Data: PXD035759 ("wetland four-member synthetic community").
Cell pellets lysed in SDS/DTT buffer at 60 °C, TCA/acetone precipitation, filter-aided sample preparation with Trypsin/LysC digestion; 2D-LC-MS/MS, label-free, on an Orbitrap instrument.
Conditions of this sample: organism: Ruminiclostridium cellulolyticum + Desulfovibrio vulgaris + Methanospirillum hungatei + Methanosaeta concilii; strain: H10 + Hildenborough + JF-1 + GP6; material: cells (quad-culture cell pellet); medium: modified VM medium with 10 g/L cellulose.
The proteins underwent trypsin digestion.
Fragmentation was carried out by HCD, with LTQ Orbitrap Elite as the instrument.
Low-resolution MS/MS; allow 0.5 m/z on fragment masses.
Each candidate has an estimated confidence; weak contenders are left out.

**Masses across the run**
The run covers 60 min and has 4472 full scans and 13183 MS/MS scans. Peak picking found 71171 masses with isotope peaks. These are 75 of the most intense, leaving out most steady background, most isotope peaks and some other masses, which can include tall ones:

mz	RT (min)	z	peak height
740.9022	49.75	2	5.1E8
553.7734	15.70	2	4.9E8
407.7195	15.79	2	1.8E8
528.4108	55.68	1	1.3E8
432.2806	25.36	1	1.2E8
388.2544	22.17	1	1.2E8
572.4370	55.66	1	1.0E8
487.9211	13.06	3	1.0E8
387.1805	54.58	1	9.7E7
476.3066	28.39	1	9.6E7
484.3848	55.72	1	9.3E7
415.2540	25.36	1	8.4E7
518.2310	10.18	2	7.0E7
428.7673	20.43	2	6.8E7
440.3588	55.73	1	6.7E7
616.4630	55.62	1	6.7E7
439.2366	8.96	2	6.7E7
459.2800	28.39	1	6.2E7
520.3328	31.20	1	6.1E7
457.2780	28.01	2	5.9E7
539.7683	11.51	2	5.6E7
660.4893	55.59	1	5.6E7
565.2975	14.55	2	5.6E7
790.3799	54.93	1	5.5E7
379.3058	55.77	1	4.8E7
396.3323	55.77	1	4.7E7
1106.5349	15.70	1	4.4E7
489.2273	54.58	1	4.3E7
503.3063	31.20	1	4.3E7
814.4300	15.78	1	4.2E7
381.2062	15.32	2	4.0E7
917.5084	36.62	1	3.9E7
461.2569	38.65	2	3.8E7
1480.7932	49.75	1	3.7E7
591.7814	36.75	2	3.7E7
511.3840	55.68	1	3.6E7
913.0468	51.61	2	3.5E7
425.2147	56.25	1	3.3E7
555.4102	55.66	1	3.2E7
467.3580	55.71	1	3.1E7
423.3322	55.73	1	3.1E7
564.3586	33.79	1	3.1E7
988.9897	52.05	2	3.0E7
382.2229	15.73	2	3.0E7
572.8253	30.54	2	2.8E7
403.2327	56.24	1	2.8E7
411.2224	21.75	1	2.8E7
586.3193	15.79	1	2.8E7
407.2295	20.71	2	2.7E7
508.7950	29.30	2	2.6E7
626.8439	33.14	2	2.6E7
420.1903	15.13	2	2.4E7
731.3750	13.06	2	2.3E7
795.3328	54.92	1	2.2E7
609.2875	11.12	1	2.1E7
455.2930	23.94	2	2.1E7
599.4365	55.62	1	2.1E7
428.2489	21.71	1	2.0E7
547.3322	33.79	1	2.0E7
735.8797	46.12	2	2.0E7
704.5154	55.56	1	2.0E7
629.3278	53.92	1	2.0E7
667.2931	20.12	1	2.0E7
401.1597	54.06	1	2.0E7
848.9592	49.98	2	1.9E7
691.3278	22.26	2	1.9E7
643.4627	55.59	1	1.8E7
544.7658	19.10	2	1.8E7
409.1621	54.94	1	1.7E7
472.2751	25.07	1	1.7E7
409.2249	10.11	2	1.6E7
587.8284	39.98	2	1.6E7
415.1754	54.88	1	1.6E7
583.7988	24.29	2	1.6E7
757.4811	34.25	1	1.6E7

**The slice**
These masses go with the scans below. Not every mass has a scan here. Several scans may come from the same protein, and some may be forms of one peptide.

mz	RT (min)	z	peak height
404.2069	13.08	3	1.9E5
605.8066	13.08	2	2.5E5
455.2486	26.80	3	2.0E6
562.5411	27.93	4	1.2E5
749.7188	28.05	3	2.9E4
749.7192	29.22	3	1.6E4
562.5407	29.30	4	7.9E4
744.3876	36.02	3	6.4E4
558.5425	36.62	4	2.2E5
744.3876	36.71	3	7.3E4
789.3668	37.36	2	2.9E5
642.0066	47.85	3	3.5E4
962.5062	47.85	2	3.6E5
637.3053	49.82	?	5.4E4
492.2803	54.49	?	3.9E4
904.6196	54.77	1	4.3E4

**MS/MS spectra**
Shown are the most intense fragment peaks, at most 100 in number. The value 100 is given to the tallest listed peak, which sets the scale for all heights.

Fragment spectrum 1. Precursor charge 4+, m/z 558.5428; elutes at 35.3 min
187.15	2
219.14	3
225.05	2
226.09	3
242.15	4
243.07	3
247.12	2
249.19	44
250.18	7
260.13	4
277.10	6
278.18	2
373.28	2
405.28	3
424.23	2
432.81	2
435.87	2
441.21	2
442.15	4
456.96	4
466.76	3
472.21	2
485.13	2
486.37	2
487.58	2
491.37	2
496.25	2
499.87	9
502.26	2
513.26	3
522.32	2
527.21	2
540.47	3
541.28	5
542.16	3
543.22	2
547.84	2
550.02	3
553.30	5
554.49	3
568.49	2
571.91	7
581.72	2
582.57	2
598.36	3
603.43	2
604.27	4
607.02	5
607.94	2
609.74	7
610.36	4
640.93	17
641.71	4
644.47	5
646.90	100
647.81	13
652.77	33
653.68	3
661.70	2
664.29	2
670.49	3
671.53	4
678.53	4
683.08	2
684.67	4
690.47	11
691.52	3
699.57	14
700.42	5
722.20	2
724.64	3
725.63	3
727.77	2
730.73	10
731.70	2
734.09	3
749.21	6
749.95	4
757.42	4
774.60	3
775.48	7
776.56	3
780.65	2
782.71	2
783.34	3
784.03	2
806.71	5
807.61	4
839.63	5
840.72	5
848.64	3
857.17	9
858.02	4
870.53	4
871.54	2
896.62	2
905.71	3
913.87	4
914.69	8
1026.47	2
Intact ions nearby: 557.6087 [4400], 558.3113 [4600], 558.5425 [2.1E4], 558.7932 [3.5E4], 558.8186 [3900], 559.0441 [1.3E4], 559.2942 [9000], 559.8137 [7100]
Proposed sequence: YIQNTDVGKGNEHMATVILK (firm, 99%)
Assignments: 249.19: a2; 652.77: y18^3; 699.57: y13^2; 690.47: y13-18^2 or y19^3; 499.87: y14^3; 857.17: y16^2; 775.48: y7; 277.10: b2; 644.47: y6; 776.56: y7 iso1; 405.28: b3; 373.28: y3

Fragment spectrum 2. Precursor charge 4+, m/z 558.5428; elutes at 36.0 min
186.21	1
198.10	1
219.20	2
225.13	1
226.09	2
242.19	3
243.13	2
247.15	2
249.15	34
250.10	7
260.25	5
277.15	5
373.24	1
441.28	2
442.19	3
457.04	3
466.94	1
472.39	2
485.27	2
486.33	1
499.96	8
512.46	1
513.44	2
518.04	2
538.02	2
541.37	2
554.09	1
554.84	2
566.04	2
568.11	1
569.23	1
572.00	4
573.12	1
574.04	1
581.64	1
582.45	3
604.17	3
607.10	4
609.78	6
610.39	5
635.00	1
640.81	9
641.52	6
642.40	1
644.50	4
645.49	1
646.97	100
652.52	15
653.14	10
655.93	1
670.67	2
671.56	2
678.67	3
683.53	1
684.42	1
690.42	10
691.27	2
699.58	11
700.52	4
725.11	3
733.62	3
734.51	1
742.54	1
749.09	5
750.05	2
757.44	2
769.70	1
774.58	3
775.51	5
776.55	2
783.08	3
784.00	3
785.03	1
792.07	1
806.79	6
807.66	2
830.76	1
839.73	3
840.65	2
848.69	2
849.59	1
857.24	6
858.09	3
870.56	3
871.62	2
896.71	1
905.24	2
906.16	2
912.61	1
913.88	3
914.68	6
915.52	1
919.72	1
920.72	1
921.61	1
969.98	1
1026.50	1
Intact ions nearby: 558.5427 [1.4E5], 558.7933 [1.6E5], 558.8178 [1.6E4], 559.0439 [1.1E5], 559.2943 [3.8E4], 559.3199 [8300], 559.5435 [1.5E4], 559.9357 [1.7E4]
The same precursor as scan 1. Shared peaks include scan 1's b2, y6, y7, y13^2 and y16^2.
Proposed sequence: YIQNTDVGKGNEHMATVILK (firm, 99%)
Assignments: 249.15: a2; 699.58: y13^2; 690.42: y19^3 or y13-18^2; 857.24: y16^2; 749.09: y14^2; 775.51: y7; 260.25: y2; 277.15: b2; 607.10: y11^2; 644.50: y6; 242.19: y2-18; 776.55: y7 iso1; 645.49: y6 iso1

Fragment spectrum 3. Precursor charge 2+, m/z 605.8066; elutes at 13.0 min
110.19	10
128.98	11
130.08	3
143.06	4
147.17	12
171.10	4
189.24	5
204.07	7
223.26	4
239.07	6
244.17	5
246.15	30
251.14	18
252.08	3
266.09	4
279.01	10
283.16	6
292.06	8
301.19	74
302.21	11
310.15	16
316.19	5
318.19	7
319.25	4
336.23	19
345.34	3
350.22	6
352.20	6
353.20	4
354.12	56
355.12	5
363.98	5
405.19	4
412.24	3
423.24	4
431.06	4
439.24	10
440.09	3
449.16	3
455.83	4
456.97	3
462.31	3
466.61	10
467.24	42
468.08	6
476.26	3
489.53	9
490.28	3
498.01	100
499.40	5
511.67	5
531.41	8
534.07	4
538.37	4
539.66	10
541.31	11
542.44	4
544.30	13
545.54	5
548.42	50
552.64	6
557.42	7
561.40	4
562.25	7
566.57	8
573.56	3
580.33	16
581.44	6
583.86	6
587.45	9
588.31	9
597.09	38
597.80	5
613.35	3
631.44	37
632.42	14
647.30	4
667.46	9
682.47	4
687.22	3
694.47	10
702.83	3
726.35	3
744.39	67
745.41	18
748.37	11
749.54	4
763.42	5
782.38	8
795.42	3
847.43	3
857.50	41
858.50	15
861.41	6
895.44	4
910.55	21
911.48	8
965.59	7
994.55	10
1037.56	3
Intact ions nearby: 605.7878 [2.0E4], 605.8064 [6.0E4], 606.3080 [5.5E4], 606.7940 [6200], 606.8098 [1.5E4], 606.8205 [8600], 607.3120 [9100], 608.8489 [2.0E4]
Proposed sequence: DTHLISNEPGK (firm, 99%)
Assignments: 498.01: y9^2; 301.19: y3; 744.39: y7; 354.12: b3; 548.42: y10^2; 467.24: b4; 857.50: y8; 597.09: prec-18^2; 631.44: y6; 910.55: b8; 336.23: b3-18; 745.41: y7 iso1; 580.33: b5; 858.50: y8 iso1; 632.42: y6 iso1; 544.30: y5; 147.17: y1; 110.19: immonium H; 439.24: a4; 994.55: y9; 667.46: b6; 911.48: b8 iso1; 204.07: y2; 562.25: b5-18; 468.08: b4 iso1; 581.44: b5 iso1; 283.16: y3-18; 355.12: b3 iso1; 763.42: b7-18; 412.24: y4-18; 449.16: b4-18; 726.35: y7-18; 613.35: y6-18

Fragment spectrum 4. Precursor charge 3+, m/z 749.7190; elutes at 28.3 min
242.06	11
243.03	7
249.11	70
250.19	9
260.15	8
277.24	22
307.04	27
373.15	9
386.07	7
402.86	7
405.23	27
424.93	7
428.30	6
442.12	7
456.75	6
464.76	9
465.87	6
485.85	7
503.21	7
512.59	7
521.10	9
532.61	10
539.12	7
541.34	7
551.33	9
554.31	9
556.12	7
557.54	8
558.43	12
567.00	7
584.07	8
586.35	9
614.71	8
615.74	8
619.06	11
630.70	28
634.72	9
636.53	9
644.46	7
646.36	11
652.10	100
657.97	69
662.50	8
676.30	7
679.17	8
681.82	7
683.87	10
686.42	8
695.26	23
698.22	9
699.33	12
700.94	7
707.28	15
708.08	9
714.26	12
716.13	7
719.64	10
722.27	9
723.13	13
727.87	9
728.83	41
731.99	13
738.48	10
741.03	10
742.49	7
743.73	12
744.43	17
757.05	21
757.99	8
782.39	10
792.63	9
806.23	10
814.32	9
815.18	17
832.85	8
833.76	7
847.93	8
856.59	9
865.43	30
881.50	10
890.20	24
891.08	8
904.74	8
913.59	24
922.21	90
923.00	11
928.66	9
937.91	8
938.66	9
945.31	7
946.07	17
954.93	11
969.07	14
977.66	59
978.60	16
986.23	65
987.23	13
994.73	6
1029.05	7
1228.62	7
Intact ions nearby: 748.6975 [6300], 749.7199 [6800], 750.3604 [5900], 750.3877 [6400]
Compared with scan 1, the neutral mass is about 15.99 Da heavier. Shared peaks include that scan's b2, b3, y3 and y6. Shifted by that mass, divided by the ion's charge: scan 1's y16^2 to 865.43, y18^3 to 657.97.
Proposed sequence: YIQNTDVGKGNEHM[Oxidation]ATVILK (firm, 99%)
Assignments: 922.21: y17^2; 249.11: a2; 657.97: y18^3; 986.23: y18^2; 728.83: b13^2; 865.43: y16^2; 405.23: b3; 277.24: b2; 757.05: y14^2; 707.28: y13^2 or a6; 814.32: y15^2; 586.35: y10^2; 928.66: y8; 373.15: y3; 937.91: b17^2; 260.15: y2; 679.17: y12^2; 1228.62: y11; 644.46: y6; 994.73: b18^2

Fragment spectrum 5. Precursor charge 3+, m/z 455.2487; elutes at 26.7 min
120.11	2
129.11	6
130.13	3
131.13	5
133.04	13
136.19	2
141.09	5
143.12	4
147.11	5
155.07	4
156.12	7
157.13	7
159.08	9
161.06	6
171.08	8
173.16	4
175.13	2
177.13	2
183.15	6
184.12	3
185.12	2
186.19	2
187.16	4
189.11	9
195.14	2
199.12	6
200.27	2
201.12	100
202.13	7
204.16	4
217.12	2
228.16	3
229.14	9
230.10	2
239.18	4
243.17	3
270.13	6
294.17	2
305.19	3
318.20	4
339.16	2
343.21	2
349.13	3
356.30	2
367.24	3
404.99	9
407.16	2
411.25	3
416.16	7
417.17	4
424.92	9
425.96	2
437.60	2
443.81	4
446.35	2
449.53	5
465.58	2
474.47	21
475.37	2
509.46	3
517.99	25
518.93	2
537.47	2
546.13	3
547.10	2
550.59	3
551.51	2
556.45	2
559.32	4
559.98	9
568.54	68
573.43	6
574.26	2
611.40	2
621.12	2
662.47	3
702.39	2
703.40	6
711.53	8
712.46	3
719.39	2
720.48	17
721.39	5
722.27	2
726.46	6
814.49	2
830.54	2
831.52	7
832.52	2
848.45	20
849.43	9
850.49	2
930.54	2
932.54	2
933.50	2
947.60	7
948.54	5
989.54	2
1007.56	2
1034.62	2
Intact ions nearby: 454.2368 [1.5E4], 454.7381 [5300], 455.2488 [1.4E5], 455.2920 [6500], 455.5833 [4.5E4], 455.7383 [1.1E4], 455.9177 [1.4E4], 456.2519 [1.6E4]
Proposed sequence: DITSVQFRVNGK (firm, 99%)
Assignments: 201.12: a2; 568.54: y10^2; 517.99: y9^2; 474.47: y8^2 or b8^2; 848.45: y7; 720.48: y6; 424.92: y7^2; 229.14: b2; 849.43: y7 iso1; 573.43: y5; 129.11: y1-18; 721.39: y6 iso1; 147.11: y1; 204.16: y2; 318.20: y3; 187.16: y2-17; 120.11: immonium F; 1034.62: y9; 574.26: y5 iso1

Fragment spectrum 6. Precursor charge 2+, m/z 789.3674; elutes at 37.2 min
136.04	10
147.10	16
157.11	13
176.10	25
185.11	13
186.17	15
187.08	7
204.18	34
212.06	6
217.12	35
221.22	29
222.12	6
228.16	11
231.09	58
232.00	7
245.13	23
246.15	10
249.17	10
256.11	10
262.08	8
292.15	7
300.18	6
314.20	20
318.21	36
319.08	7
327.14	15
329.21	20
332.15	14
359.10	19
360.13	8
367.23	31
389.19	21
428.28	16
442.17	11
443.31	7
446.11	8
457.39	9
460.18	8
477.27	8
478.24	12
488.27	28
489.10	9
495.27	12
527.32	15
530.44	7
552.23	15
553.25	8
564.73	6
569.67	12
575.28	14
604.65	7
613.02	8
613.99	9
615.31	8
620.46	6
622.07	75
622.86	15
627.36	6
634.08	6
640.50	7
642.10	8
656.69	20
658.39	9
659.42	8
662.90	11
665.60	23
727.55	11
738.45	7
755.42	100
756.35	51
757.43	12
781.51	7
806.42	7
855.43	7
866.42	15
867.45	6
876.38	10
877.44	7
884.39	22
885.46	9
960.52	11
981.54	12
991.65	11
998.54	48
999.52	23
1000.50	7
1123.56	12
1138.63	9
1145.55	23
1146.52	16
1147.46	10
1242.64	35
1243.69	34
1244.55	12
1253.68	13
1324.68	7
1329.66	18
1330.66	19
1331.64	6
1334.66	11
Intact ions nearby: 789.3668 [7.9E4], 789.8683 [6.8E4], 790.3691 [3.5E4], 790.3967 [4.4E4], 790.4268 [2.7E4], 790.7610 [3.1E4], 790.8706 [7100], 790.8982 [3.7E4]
Proposed sequence: FTSPFNEPYQYGK (firm, 99%)
Assignments: 755.42: y6; 622.07: y10^2; 231.09: b2-18; 756.35: y6 iso1; 998.54: y8; 318.21: b3-18; 1242.64: y10; 204.18: y2; 1243.69: y10 iso1; 367.23: y3; 221.22: a2; 1145.55: y9; 999.52: y8 iso1; 665.60: y11^2; 884.39: y7; 1329.66: y11; 1146.52: y9 iso1; 147.10: y1; 186.17: y2-18; 866.42: y7-18; 552.23: a5; 478.24: y4-17; 495.27: y4; 249.17: b2; 136.04: immonium Y; 885.46: y7 iso1; 658.39: y5; 477.27: y4-18; 613.02: y10-18^2; 640.50: y5-18; 738.45: y6-17; 806.42: b7-17

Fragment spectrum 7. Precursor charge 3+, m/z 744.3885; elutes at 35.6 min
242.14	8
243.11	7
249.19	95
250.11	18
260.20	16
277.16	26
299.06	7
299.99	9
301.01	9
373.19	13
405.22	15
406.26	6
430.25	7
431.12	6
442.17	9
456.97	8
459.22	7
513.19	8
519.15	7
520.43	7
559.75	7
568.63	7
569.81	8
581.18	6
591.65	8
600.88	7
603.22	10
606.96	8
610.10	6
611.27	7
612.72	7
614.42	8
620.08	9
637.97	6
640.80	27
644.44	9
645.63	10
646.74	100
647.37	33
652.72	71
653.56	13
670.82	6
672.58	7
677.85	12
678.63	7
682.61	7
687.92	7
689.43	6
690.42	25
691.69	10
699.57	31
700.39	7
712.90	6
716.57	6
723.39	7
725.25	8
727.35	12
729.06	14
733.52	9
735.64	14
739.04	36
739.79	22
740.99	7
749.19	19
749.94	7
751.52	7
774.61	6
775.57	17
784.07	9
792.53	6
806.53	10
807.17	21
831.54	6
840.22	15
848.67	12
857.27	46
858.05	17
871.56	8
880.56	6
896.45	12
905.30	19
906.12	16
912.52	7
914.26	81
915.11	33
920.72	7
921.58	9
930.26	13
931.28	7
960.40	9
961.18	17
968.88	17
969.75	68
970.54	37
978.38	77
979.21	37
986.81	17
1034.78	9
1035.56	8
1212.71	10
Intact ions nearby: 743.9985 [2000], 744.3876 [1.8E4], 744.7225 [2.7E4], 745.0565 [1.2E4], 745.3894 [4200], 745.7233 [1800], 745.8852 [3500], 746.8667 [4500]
Same neutral mass as scan 1, in a different charge state and at about the same time. Shared peaks include scan 1's b2, b3, y3, y6, y7, y13^2, y16^2 and y18^3.
Proposed sequence: YIQNTDVGKGNEHMATVILK (firm, 99%)
Assignments: 249.19: a2; 914.26: y17^2; 978.38: y18^2; 652.72: y18^3; 857.27: y16^2; 699.57: y13^2; 277.16: b2; 749.19: y14^2; 775.57: y7; 986.81: b18^2; 260.20: y2; 405.22: b3; 729.06: b13^2; 373.19: y3; 930.26: b17^2; 603.22: b5-17; 1212.71: y11; 806.53: y15^2; 644.44: y6; 1034.78: y19^2; 606.96: y11^2; 242.14: y2-18; 456.97: y8^2; 912.52: y8; 519.15: b4; 880.56: b16^2; 670.82: y12^2

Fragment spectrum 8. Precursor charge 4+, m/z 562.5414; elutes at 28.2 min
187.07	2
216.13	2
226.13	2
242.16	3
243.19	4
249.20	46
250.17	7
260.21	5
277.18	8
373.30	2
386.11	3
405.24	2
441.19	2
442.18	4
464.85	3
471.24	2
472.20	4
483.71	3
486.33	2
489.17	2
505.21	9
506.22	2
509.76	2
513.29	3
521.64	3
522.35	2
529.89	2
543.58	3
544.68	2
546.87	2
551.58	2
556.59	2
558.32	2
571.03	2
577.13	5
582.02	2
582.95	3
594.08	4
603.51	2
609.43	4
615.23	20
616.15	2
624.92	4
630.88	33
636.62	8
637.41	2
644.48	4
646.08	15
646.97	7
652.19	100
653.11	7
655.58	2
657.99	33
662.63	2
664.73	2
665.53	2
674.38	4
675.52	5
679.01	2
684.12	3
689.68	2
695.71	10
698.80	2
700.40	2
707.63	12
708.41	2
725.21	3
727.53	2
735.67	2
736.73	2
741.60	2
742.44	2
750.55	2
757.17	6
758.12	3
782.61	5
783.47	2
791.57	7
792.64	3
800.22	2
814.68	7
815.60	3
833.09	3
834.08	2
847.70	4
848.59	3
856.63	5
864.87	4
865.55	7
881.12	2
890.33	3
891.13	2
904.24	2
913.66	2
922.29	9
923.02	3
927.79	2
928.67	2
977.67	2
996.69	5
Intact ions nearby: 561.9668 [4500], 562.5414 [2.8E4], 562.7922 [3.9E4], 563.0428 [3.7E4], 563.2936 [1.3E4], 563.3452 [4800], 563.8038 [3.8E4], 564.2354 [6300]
The same neutral mass as scan 4, at another charge and at about the same time. The peaks in common include scan 4's b2, y2, y3, y6, y8, y17^2 and y18^3.
Proposed sequence: YIQNTDVGKGNEHM[Oxidation]ATVILK (firm, 99%)
Assignments: 249.20: a2; 657.99: y18^3; 615.23: y11^2 or y17^3; 707.63: y13^2; 695.71: y19^3; 505.21: y14^3; 922.29: y17^2; 277.18: b2; 791.57: y7; 260.21: y2; 644.48: y6; 792.64: y7 iso1; 928.67: y8; 373.30: y3

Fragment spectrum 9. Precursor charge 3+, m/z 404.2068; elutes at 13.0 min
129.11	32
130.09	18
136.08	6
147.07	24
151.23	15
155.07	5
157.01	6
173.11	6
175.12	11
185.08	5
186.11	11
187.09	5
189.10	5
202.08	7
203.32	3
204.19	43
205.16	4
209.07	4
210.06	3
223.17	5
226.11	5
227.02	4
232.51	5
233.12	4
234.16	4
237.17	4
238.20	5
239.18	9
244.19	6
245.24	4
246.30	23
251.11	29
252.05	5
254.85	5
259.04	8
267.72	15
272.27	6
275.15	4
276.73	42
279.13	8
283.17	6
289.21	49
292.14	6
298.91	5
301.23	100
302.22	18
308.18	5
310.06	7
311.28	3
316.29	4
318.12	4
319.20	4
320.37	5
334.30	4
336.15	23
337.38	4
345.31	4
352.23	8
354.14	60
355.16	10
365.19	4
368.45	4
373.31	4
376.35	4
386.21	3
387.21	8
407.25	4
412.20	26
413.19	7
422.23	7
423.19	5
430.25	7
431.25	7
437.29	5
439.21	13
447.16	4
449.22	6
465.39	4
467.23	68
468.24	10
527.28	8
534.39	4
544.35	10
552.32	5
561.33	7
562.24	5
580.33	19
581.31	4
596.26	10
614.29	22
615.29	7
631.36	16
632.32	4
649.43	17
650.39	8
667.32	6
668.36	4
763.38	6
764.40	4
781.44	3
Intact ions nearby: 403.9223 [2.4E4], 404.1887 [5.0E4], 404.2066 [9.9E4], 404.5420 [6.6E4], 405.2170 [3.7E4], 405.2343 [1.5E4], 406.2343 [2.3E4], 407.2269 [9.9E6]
The same neutral mass as scan 3, in a different charge state and at about the same time. Shared peaks include scan 3's b4, b5, b6, y1, y2, y3, y5 and y6.
Proposed sequence: DTHLISNEPGK (firm, 99%)
Assignments: 301.23: y3; 467.23: b4; 354.14: b3; 204.19: y2; 129.11: y1-18; 412.20: y4-18; 147.07: y1; 336.15: b3-18; 614.29: y6-17; 580.33: b5; 631.36: y6; 151.23: y3^2; 186.11: y2-18; 544.35: y5; 468.24: b4 iso1; 355.16: b3 iso1; 615.29: y6-17 iso1; 430.25: y4; 667.32: b6; 189.10: a2; 632.32: y6 iso1; 581.31: b5 iso1; 668.36: b6 iso1; 781.44: b7

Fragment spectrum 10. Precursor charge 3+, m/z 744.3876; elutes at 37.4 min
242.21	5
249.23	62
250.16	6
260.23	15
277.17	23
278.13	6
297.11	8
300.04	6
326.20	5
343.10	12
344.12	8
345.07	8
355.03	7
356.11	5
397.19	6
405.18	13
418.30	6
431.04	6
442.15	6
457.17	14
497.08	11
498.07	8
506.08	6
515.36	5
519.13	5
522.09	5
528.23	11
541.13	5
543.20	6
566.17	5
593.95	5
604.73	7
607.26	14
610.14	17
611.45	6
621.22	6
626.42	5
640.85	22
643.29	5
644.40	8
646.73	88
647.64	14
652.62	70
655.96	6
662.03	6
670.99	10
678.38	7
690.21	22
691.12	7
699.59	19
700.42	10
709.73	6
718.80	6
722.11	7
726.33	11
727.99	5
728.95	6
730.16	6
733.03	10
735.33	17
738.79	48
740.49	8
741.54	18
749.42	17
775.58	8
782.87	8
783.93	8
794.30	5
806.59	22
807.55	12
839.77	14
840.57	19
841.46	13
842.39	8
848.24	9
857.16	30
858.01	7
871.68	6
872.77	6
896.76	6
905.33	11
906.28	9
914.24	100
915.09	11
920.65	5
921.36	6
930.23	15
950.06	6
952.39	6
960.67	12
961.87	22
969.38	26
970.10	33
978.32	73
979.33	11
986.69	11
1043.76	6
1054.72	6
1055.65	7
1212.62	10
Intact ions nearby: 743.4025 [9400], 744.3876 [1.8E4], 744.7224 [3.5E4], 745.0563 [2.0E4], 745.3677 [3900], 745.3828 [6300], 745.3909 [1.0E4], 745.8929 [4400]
The same neutral mass as scan 1, in a different charge state, but 2 min later. Shared peaks include that scan's b2, b3, y6, y7, y13^2, y16^2 and y18^3.
Proposed sequence: YIQNTDVGKGNEHMATVILK (firm, 99%)
Assignments: 914.24: y17^2; 978.32: y18^2; 652.62: y18^3; 249.23: a2; 738.79: prec-18^3; 857.16: y16^2; 277.17: b2; 806.59: y15^2; 699.59: y13^2; 749.42: y14^2; 735.33: b6; 930.23: b17^2; 260.23: y2; 607.26: y11^2; 405.18: b3; 986.69: b18^2; 1212.62: y11; 670.99: y12^2; 644.40: y6; 775.58: y7; 728.95: b13^2; 242.21: y2-18; 519.13: b4; 626.42: y6-18

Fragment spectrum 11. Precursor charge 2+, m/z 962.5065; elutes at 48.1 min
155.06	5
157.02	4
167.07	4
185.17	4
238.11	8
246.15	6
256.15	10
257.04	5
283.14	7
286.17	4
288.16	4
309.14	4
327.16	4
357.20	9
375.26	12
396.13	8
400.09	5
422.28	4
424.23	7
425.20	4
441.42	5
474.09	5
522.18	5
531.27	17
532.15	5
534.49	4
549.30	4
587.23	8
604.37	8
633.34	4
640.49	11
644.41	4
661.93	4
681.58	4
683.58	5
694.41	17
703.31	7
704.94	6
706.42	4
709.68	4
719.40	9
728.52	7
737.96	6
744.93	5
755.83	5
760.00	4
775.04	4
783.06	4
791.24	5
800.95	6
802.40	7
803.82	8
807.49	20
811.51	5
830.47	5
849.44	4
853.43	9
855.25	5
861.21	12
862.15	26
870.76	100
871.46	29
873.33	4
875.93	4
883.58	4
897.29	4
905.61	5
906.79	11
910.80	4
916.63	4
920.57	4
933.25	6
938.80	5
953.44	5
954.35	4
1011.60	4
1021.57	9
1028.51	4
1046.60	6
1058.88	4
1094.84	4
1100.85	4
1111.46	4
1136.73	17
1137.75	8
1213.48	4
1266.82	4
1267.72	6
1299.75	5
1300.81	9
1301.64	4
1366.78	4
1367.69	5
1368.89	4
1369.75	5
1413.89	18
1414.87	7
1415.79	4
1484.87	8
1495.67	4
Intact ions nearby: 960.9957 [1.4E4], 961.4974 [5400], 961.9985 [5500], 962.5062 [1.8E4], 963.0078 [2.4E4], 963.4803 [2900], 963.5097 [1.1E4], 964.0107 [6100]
Proposed sequence: IAPGTANYDTLLYGVEVK (firm, 99%)
Assignments: 870.76: y16^2; 807.49: y7; 1413.89: y12; 1136.73: y10; 531.27: y5; 694.41: y6; 375.26: y3; 357.20: y3-18; 1021.57: y9; 1484.87: y13; 1137.75: y10 iso1; 1414.87: y12 iso1; 246.15: y2; 1299.75: y11; 532.15: y5 iso1; 185.17: b2; 167.07: b2-18; 422.28: b5-18; 920.57: y8

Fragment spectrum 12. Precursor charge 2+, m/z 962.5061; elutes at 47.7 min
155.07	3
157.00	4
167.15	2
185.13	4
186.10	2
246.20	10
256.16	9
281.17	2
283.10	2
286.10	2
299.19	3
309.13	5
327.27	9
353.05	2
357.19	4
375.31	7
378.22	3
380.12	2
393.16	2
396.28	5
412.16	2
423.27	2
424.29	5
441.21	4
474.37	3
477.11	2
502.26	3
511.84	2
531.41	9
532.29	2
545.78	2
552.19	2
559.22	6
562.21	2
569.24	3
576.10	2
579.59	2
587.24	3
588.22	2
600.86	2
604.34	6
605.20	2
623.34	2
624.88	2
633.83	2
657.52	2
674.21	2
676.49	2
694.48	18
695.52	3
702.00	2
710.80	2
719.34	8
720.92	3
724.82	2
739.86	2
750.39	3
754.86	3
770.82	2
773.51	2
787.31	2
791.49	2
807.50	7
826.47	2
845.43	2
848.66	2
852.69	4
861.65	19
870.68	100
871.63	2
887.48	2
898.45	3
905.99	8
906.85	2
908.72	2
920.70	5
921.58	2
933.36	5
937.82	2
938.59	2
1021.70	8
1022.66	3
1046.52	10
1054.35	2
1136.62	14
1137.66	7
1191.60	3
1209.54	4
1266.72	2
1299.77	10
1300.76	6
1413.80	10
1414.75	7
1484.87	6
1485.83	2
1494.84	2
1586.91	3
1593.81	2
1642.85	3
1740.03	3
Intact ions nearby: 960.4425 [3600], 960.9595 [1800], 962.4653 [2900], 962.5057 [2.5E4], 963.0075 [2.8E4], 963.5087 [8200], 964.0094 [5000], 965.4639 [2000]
Same precursor as scan 11 and at about the same time. The peaks in common include that scan's y7, y8, y9, y10, y11, y12, y13 and y16^2.
Proposed sequence: IAPGTANYDTLLYGVEVK (firm, 99%)
Assignments: 870.68: y16^2; 861.65: y16-18^2; 694.48: y6; 1136.62: y10; 1413.80: y12; 246.20: y2; 1299.77: y11; 531.41: y5; 1021.70: y9; 807.50: y7; 1137.66: y10 iso1; 375.31: y3; 1414.75: y12 iso1; 1484.87: y13; 1300.76: y11 iso1; 920.70: y8; 185.13: b2; 695.52: y6 iso1; 1022.66: y9 iso1; 474.37: y4; 1740.03: y16; 1642.85: y15; 1485.83: y13 iso1; 676.49: y6-18; 532.29: y5 iso1; 167.15: b2-18; 921.58: y8 iso1

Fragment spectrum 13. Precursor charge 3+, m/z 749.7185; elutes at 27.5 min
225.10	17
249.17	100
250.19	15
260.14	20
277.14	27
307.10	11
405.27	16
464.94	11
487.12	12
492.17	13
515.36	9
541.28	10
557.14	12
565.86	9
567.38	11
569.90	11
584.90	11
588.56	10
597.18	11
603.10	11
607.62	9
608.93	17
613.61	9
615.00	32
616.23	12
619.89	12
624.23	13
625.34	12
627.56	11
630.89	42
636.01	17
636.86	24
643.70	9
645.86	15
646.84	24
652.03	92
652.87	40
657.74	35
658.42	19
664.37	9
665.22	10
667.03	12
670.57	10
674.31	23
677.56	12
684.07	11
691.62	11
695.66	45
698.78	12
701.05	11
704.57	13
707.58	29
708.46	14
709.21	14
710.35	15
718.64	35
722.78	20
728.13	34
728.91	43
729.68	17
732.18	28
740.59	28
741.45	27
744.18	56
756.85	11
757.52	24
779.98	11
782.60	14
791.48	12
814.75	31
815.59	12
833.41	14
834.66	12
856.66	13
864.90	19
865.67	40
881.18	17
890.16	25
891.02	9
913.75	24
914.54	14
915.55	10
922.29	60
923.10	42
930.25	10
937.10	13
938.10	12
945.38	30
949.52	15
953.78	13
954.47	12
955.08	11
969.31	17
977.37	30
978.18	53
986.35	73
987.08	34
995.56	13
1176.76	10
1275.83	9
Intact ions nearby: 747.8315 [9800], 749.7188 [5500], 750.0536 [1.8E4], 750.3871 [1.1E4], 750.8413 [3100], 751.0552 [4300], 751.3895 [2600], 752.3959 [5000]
The same precursor as scan 4. The peaks in common include scan 4's b3, b13^2, y2, y14^2, y15^2, y17^2, y18^2 and y18^3.
Proposed sequence: YIQNTDVGKGNEHM[Oxidation]ATVILK (firm, 99%)
Assignments: 249.17: a2; 986.35: y18^2; 922.29: y17^2; 695.66: y19^3; 728.91: b13^2; 657.74: y18^3; 615.00: y11^2; 814.75: y15^2; 707.58: y13^2; 277.14: b2; 260.14: y2; 864.90: y16^2; 405.27: b3; 791.48: y7; 756.85: y14^2

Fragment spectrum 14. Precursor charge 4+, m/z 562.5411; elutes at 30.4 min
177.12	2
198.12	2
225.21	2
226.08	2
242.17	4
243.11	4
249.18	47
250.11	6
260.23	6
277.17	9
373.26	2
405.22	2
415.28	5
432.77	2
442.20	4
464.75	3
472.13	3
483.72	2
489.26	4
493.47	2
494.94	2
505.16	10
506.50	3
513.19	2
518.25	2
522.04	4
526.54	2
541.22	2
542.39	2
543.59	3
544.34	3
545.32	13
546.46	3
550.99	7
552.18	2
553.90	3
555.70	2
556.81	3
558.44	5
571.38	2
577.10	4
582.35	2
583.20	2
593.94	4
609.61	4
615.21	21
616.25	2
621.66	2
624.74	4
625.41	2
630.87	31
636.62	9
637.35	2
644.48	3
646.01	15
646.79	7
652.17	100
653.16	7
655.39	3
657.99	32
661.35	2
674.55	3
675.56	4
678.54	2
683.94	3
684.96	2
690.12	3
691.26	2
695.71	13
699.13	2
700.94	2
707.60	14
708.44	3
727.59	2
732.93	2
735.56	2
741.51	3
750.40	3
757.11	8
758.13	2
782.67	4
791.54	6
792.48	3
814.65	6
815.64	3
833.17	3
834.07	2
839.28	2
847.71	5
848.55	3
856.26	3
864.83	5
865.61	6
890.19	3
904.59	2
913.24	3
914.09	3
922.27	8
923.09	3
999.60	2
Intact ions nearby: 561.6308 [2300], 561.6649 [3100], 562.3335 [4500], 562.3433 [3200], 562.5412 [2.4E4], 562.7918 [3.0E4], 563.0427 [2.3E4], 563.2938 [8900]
Same neutral mass as scan 4, in a different charge state, but 2 min later. Recurring here: scan 4's b2, y2, y6 and y18^3.
Proposed sequence: YIQNTDVGKGNEHM[Oxidation]ATVILK (firm, 99%)
Assignments: 249.18: a2; 657.99: y18^3; 615.21: y11^2 or y17^3; 707.60: y13^2; 695.71: y19^3; 505.16: y14^3; 277.17: b2; 260.23: y2; 791.54: y7; 792.48: y7 iso1; 644.48: y6

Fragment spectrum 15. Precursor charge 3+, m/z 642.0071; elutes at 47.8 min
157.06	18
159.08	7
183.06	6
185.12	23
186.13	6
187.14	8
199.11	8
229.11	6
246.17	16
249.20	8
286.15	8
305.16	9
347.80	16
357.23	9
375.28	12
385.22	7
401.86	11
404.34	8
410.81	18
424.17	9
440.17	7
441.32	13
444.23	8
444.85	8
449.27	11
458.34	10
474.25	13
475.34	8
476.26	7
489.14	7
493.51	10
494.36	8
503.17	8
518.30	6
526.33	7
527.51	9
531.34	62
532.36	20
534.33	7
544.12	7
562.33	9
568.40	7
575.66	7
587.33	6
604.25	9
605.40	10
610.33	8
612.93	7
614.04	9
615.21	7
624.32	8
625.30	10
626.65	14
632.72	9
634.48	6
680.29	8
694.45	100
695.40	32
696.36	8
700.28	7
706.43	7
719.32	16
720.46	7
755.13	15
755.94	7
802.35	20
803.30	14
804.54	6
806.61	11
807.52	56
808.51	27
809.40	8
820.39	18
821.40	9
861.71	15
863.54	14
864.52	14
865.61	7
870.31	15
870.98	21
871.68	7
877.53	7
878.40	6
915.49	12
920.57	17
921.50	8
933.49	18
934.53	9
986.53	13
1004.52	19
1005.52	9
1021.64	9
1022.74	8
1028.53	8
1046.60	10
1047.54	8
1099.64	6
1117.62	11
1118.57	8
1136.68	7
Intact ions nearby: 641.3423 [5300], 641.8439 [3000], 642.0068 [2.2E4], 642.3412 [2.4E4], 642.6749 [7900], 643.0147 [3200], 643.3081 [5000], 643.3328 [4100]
The same neutral mass as scan 11, in a different charge state and at about the same time. The peaks in common include scan 11's y2, y3, y5, y6, y7, y8, y9 and y10.
Proposed sequence: IAPGTANYDTLLYGVEVK (firm, 99%)
Assignments: 694.45: y6; 531.34: y5; 807.52: y7; 695.40: y6 iso1; 808.51: y7 iso1; 185.12: b2; 532.36: y5 iso1; 1004.52: b10; 157.06: a2; 920.57: y8; 347.80: y6^2; 246.17: y2; 986.53: b10-18; 474.25: y4; 375.28: y3; 1117.62: b11; 625.30: b7; 1021.64: y9; 357.23: y3-18; 1005.52: b10 iso1; 921.50: y8 iso1; 1118.57: b11 iso1; 404.34: y7^2; 1136.68: y10; 440.17: b5; 1099.64: b11-18

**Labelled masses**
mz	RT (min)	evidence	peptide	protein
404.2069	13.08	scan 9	DTHLISNEPGK	Cytochrome b5 (B8I5T0)
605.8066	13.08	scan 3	DTHLISNEPGK	Cytochrome b5 (B8I5T0)
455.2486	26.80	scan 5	DITSVQFRVNGK	Cytochrome b5 (B8I5T0)
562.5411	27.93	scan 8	YIQNTDVGKGNEHM[Oxidation]ATVILK	Cytochrome b5 (B8I5T0)
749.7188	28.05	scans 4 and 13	YIQNTDVGKGNEHM[Oxidation]ATVILK	Cytochrome b5 (B8I5T0)
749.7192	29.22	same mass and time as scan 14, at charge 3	YIQNTDVGKGNEHM[Oxidation]ATVILK	Cytochrome b5 (B8I5T0)
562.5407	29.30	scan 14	YIQNTDVGKGNEHM[Oxidation]ATVILK	Cytochrome b5 (B8I5T0)
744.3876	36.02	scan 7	YIQNTDVGKGNEHMATVILK	Cytochrome b5 (B8I5T0)
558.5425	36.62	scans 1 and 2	YIQNTDVGKGNEHMATVILK	Cytochrome b5 (B8I5T0)
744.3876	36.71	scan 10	YIQNTDVGKGNEHMATVILK	Cytochrome b5 (B8I5T0)
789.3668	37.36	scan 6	FTSPFNEPYQYGK	FAD dependent oxidoreductase (B8I1F9)
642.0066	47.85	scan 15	IAPGTANYDTLLYGVEVK	FAD dependent oxidoreductase (B8I1F9)
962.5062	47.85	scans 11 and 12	IAPGTANYDTLLYGVEVK	FAD dependent oxidoreductase (B8I1F9)
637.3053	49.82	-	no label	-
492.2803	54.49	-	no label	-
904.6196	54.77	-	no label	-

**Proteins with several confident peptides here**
- Scans 1, 2, 3, 4, 5, 7, 8, 9, 10, 13 and 14: 3 peptides of Cytochrome b5 (Ccel_0362, B8I5T0). These scans cover residues 73-92, 160-171 and 189-199 of its 245 residues.
- Scans 6, 11, 12 and 15: 2 peptides of FAD dependent oxidoreductase (Ccel_1403, B8I1F9). These scans cover residues 314-326 and 396-413 of its 466 residues.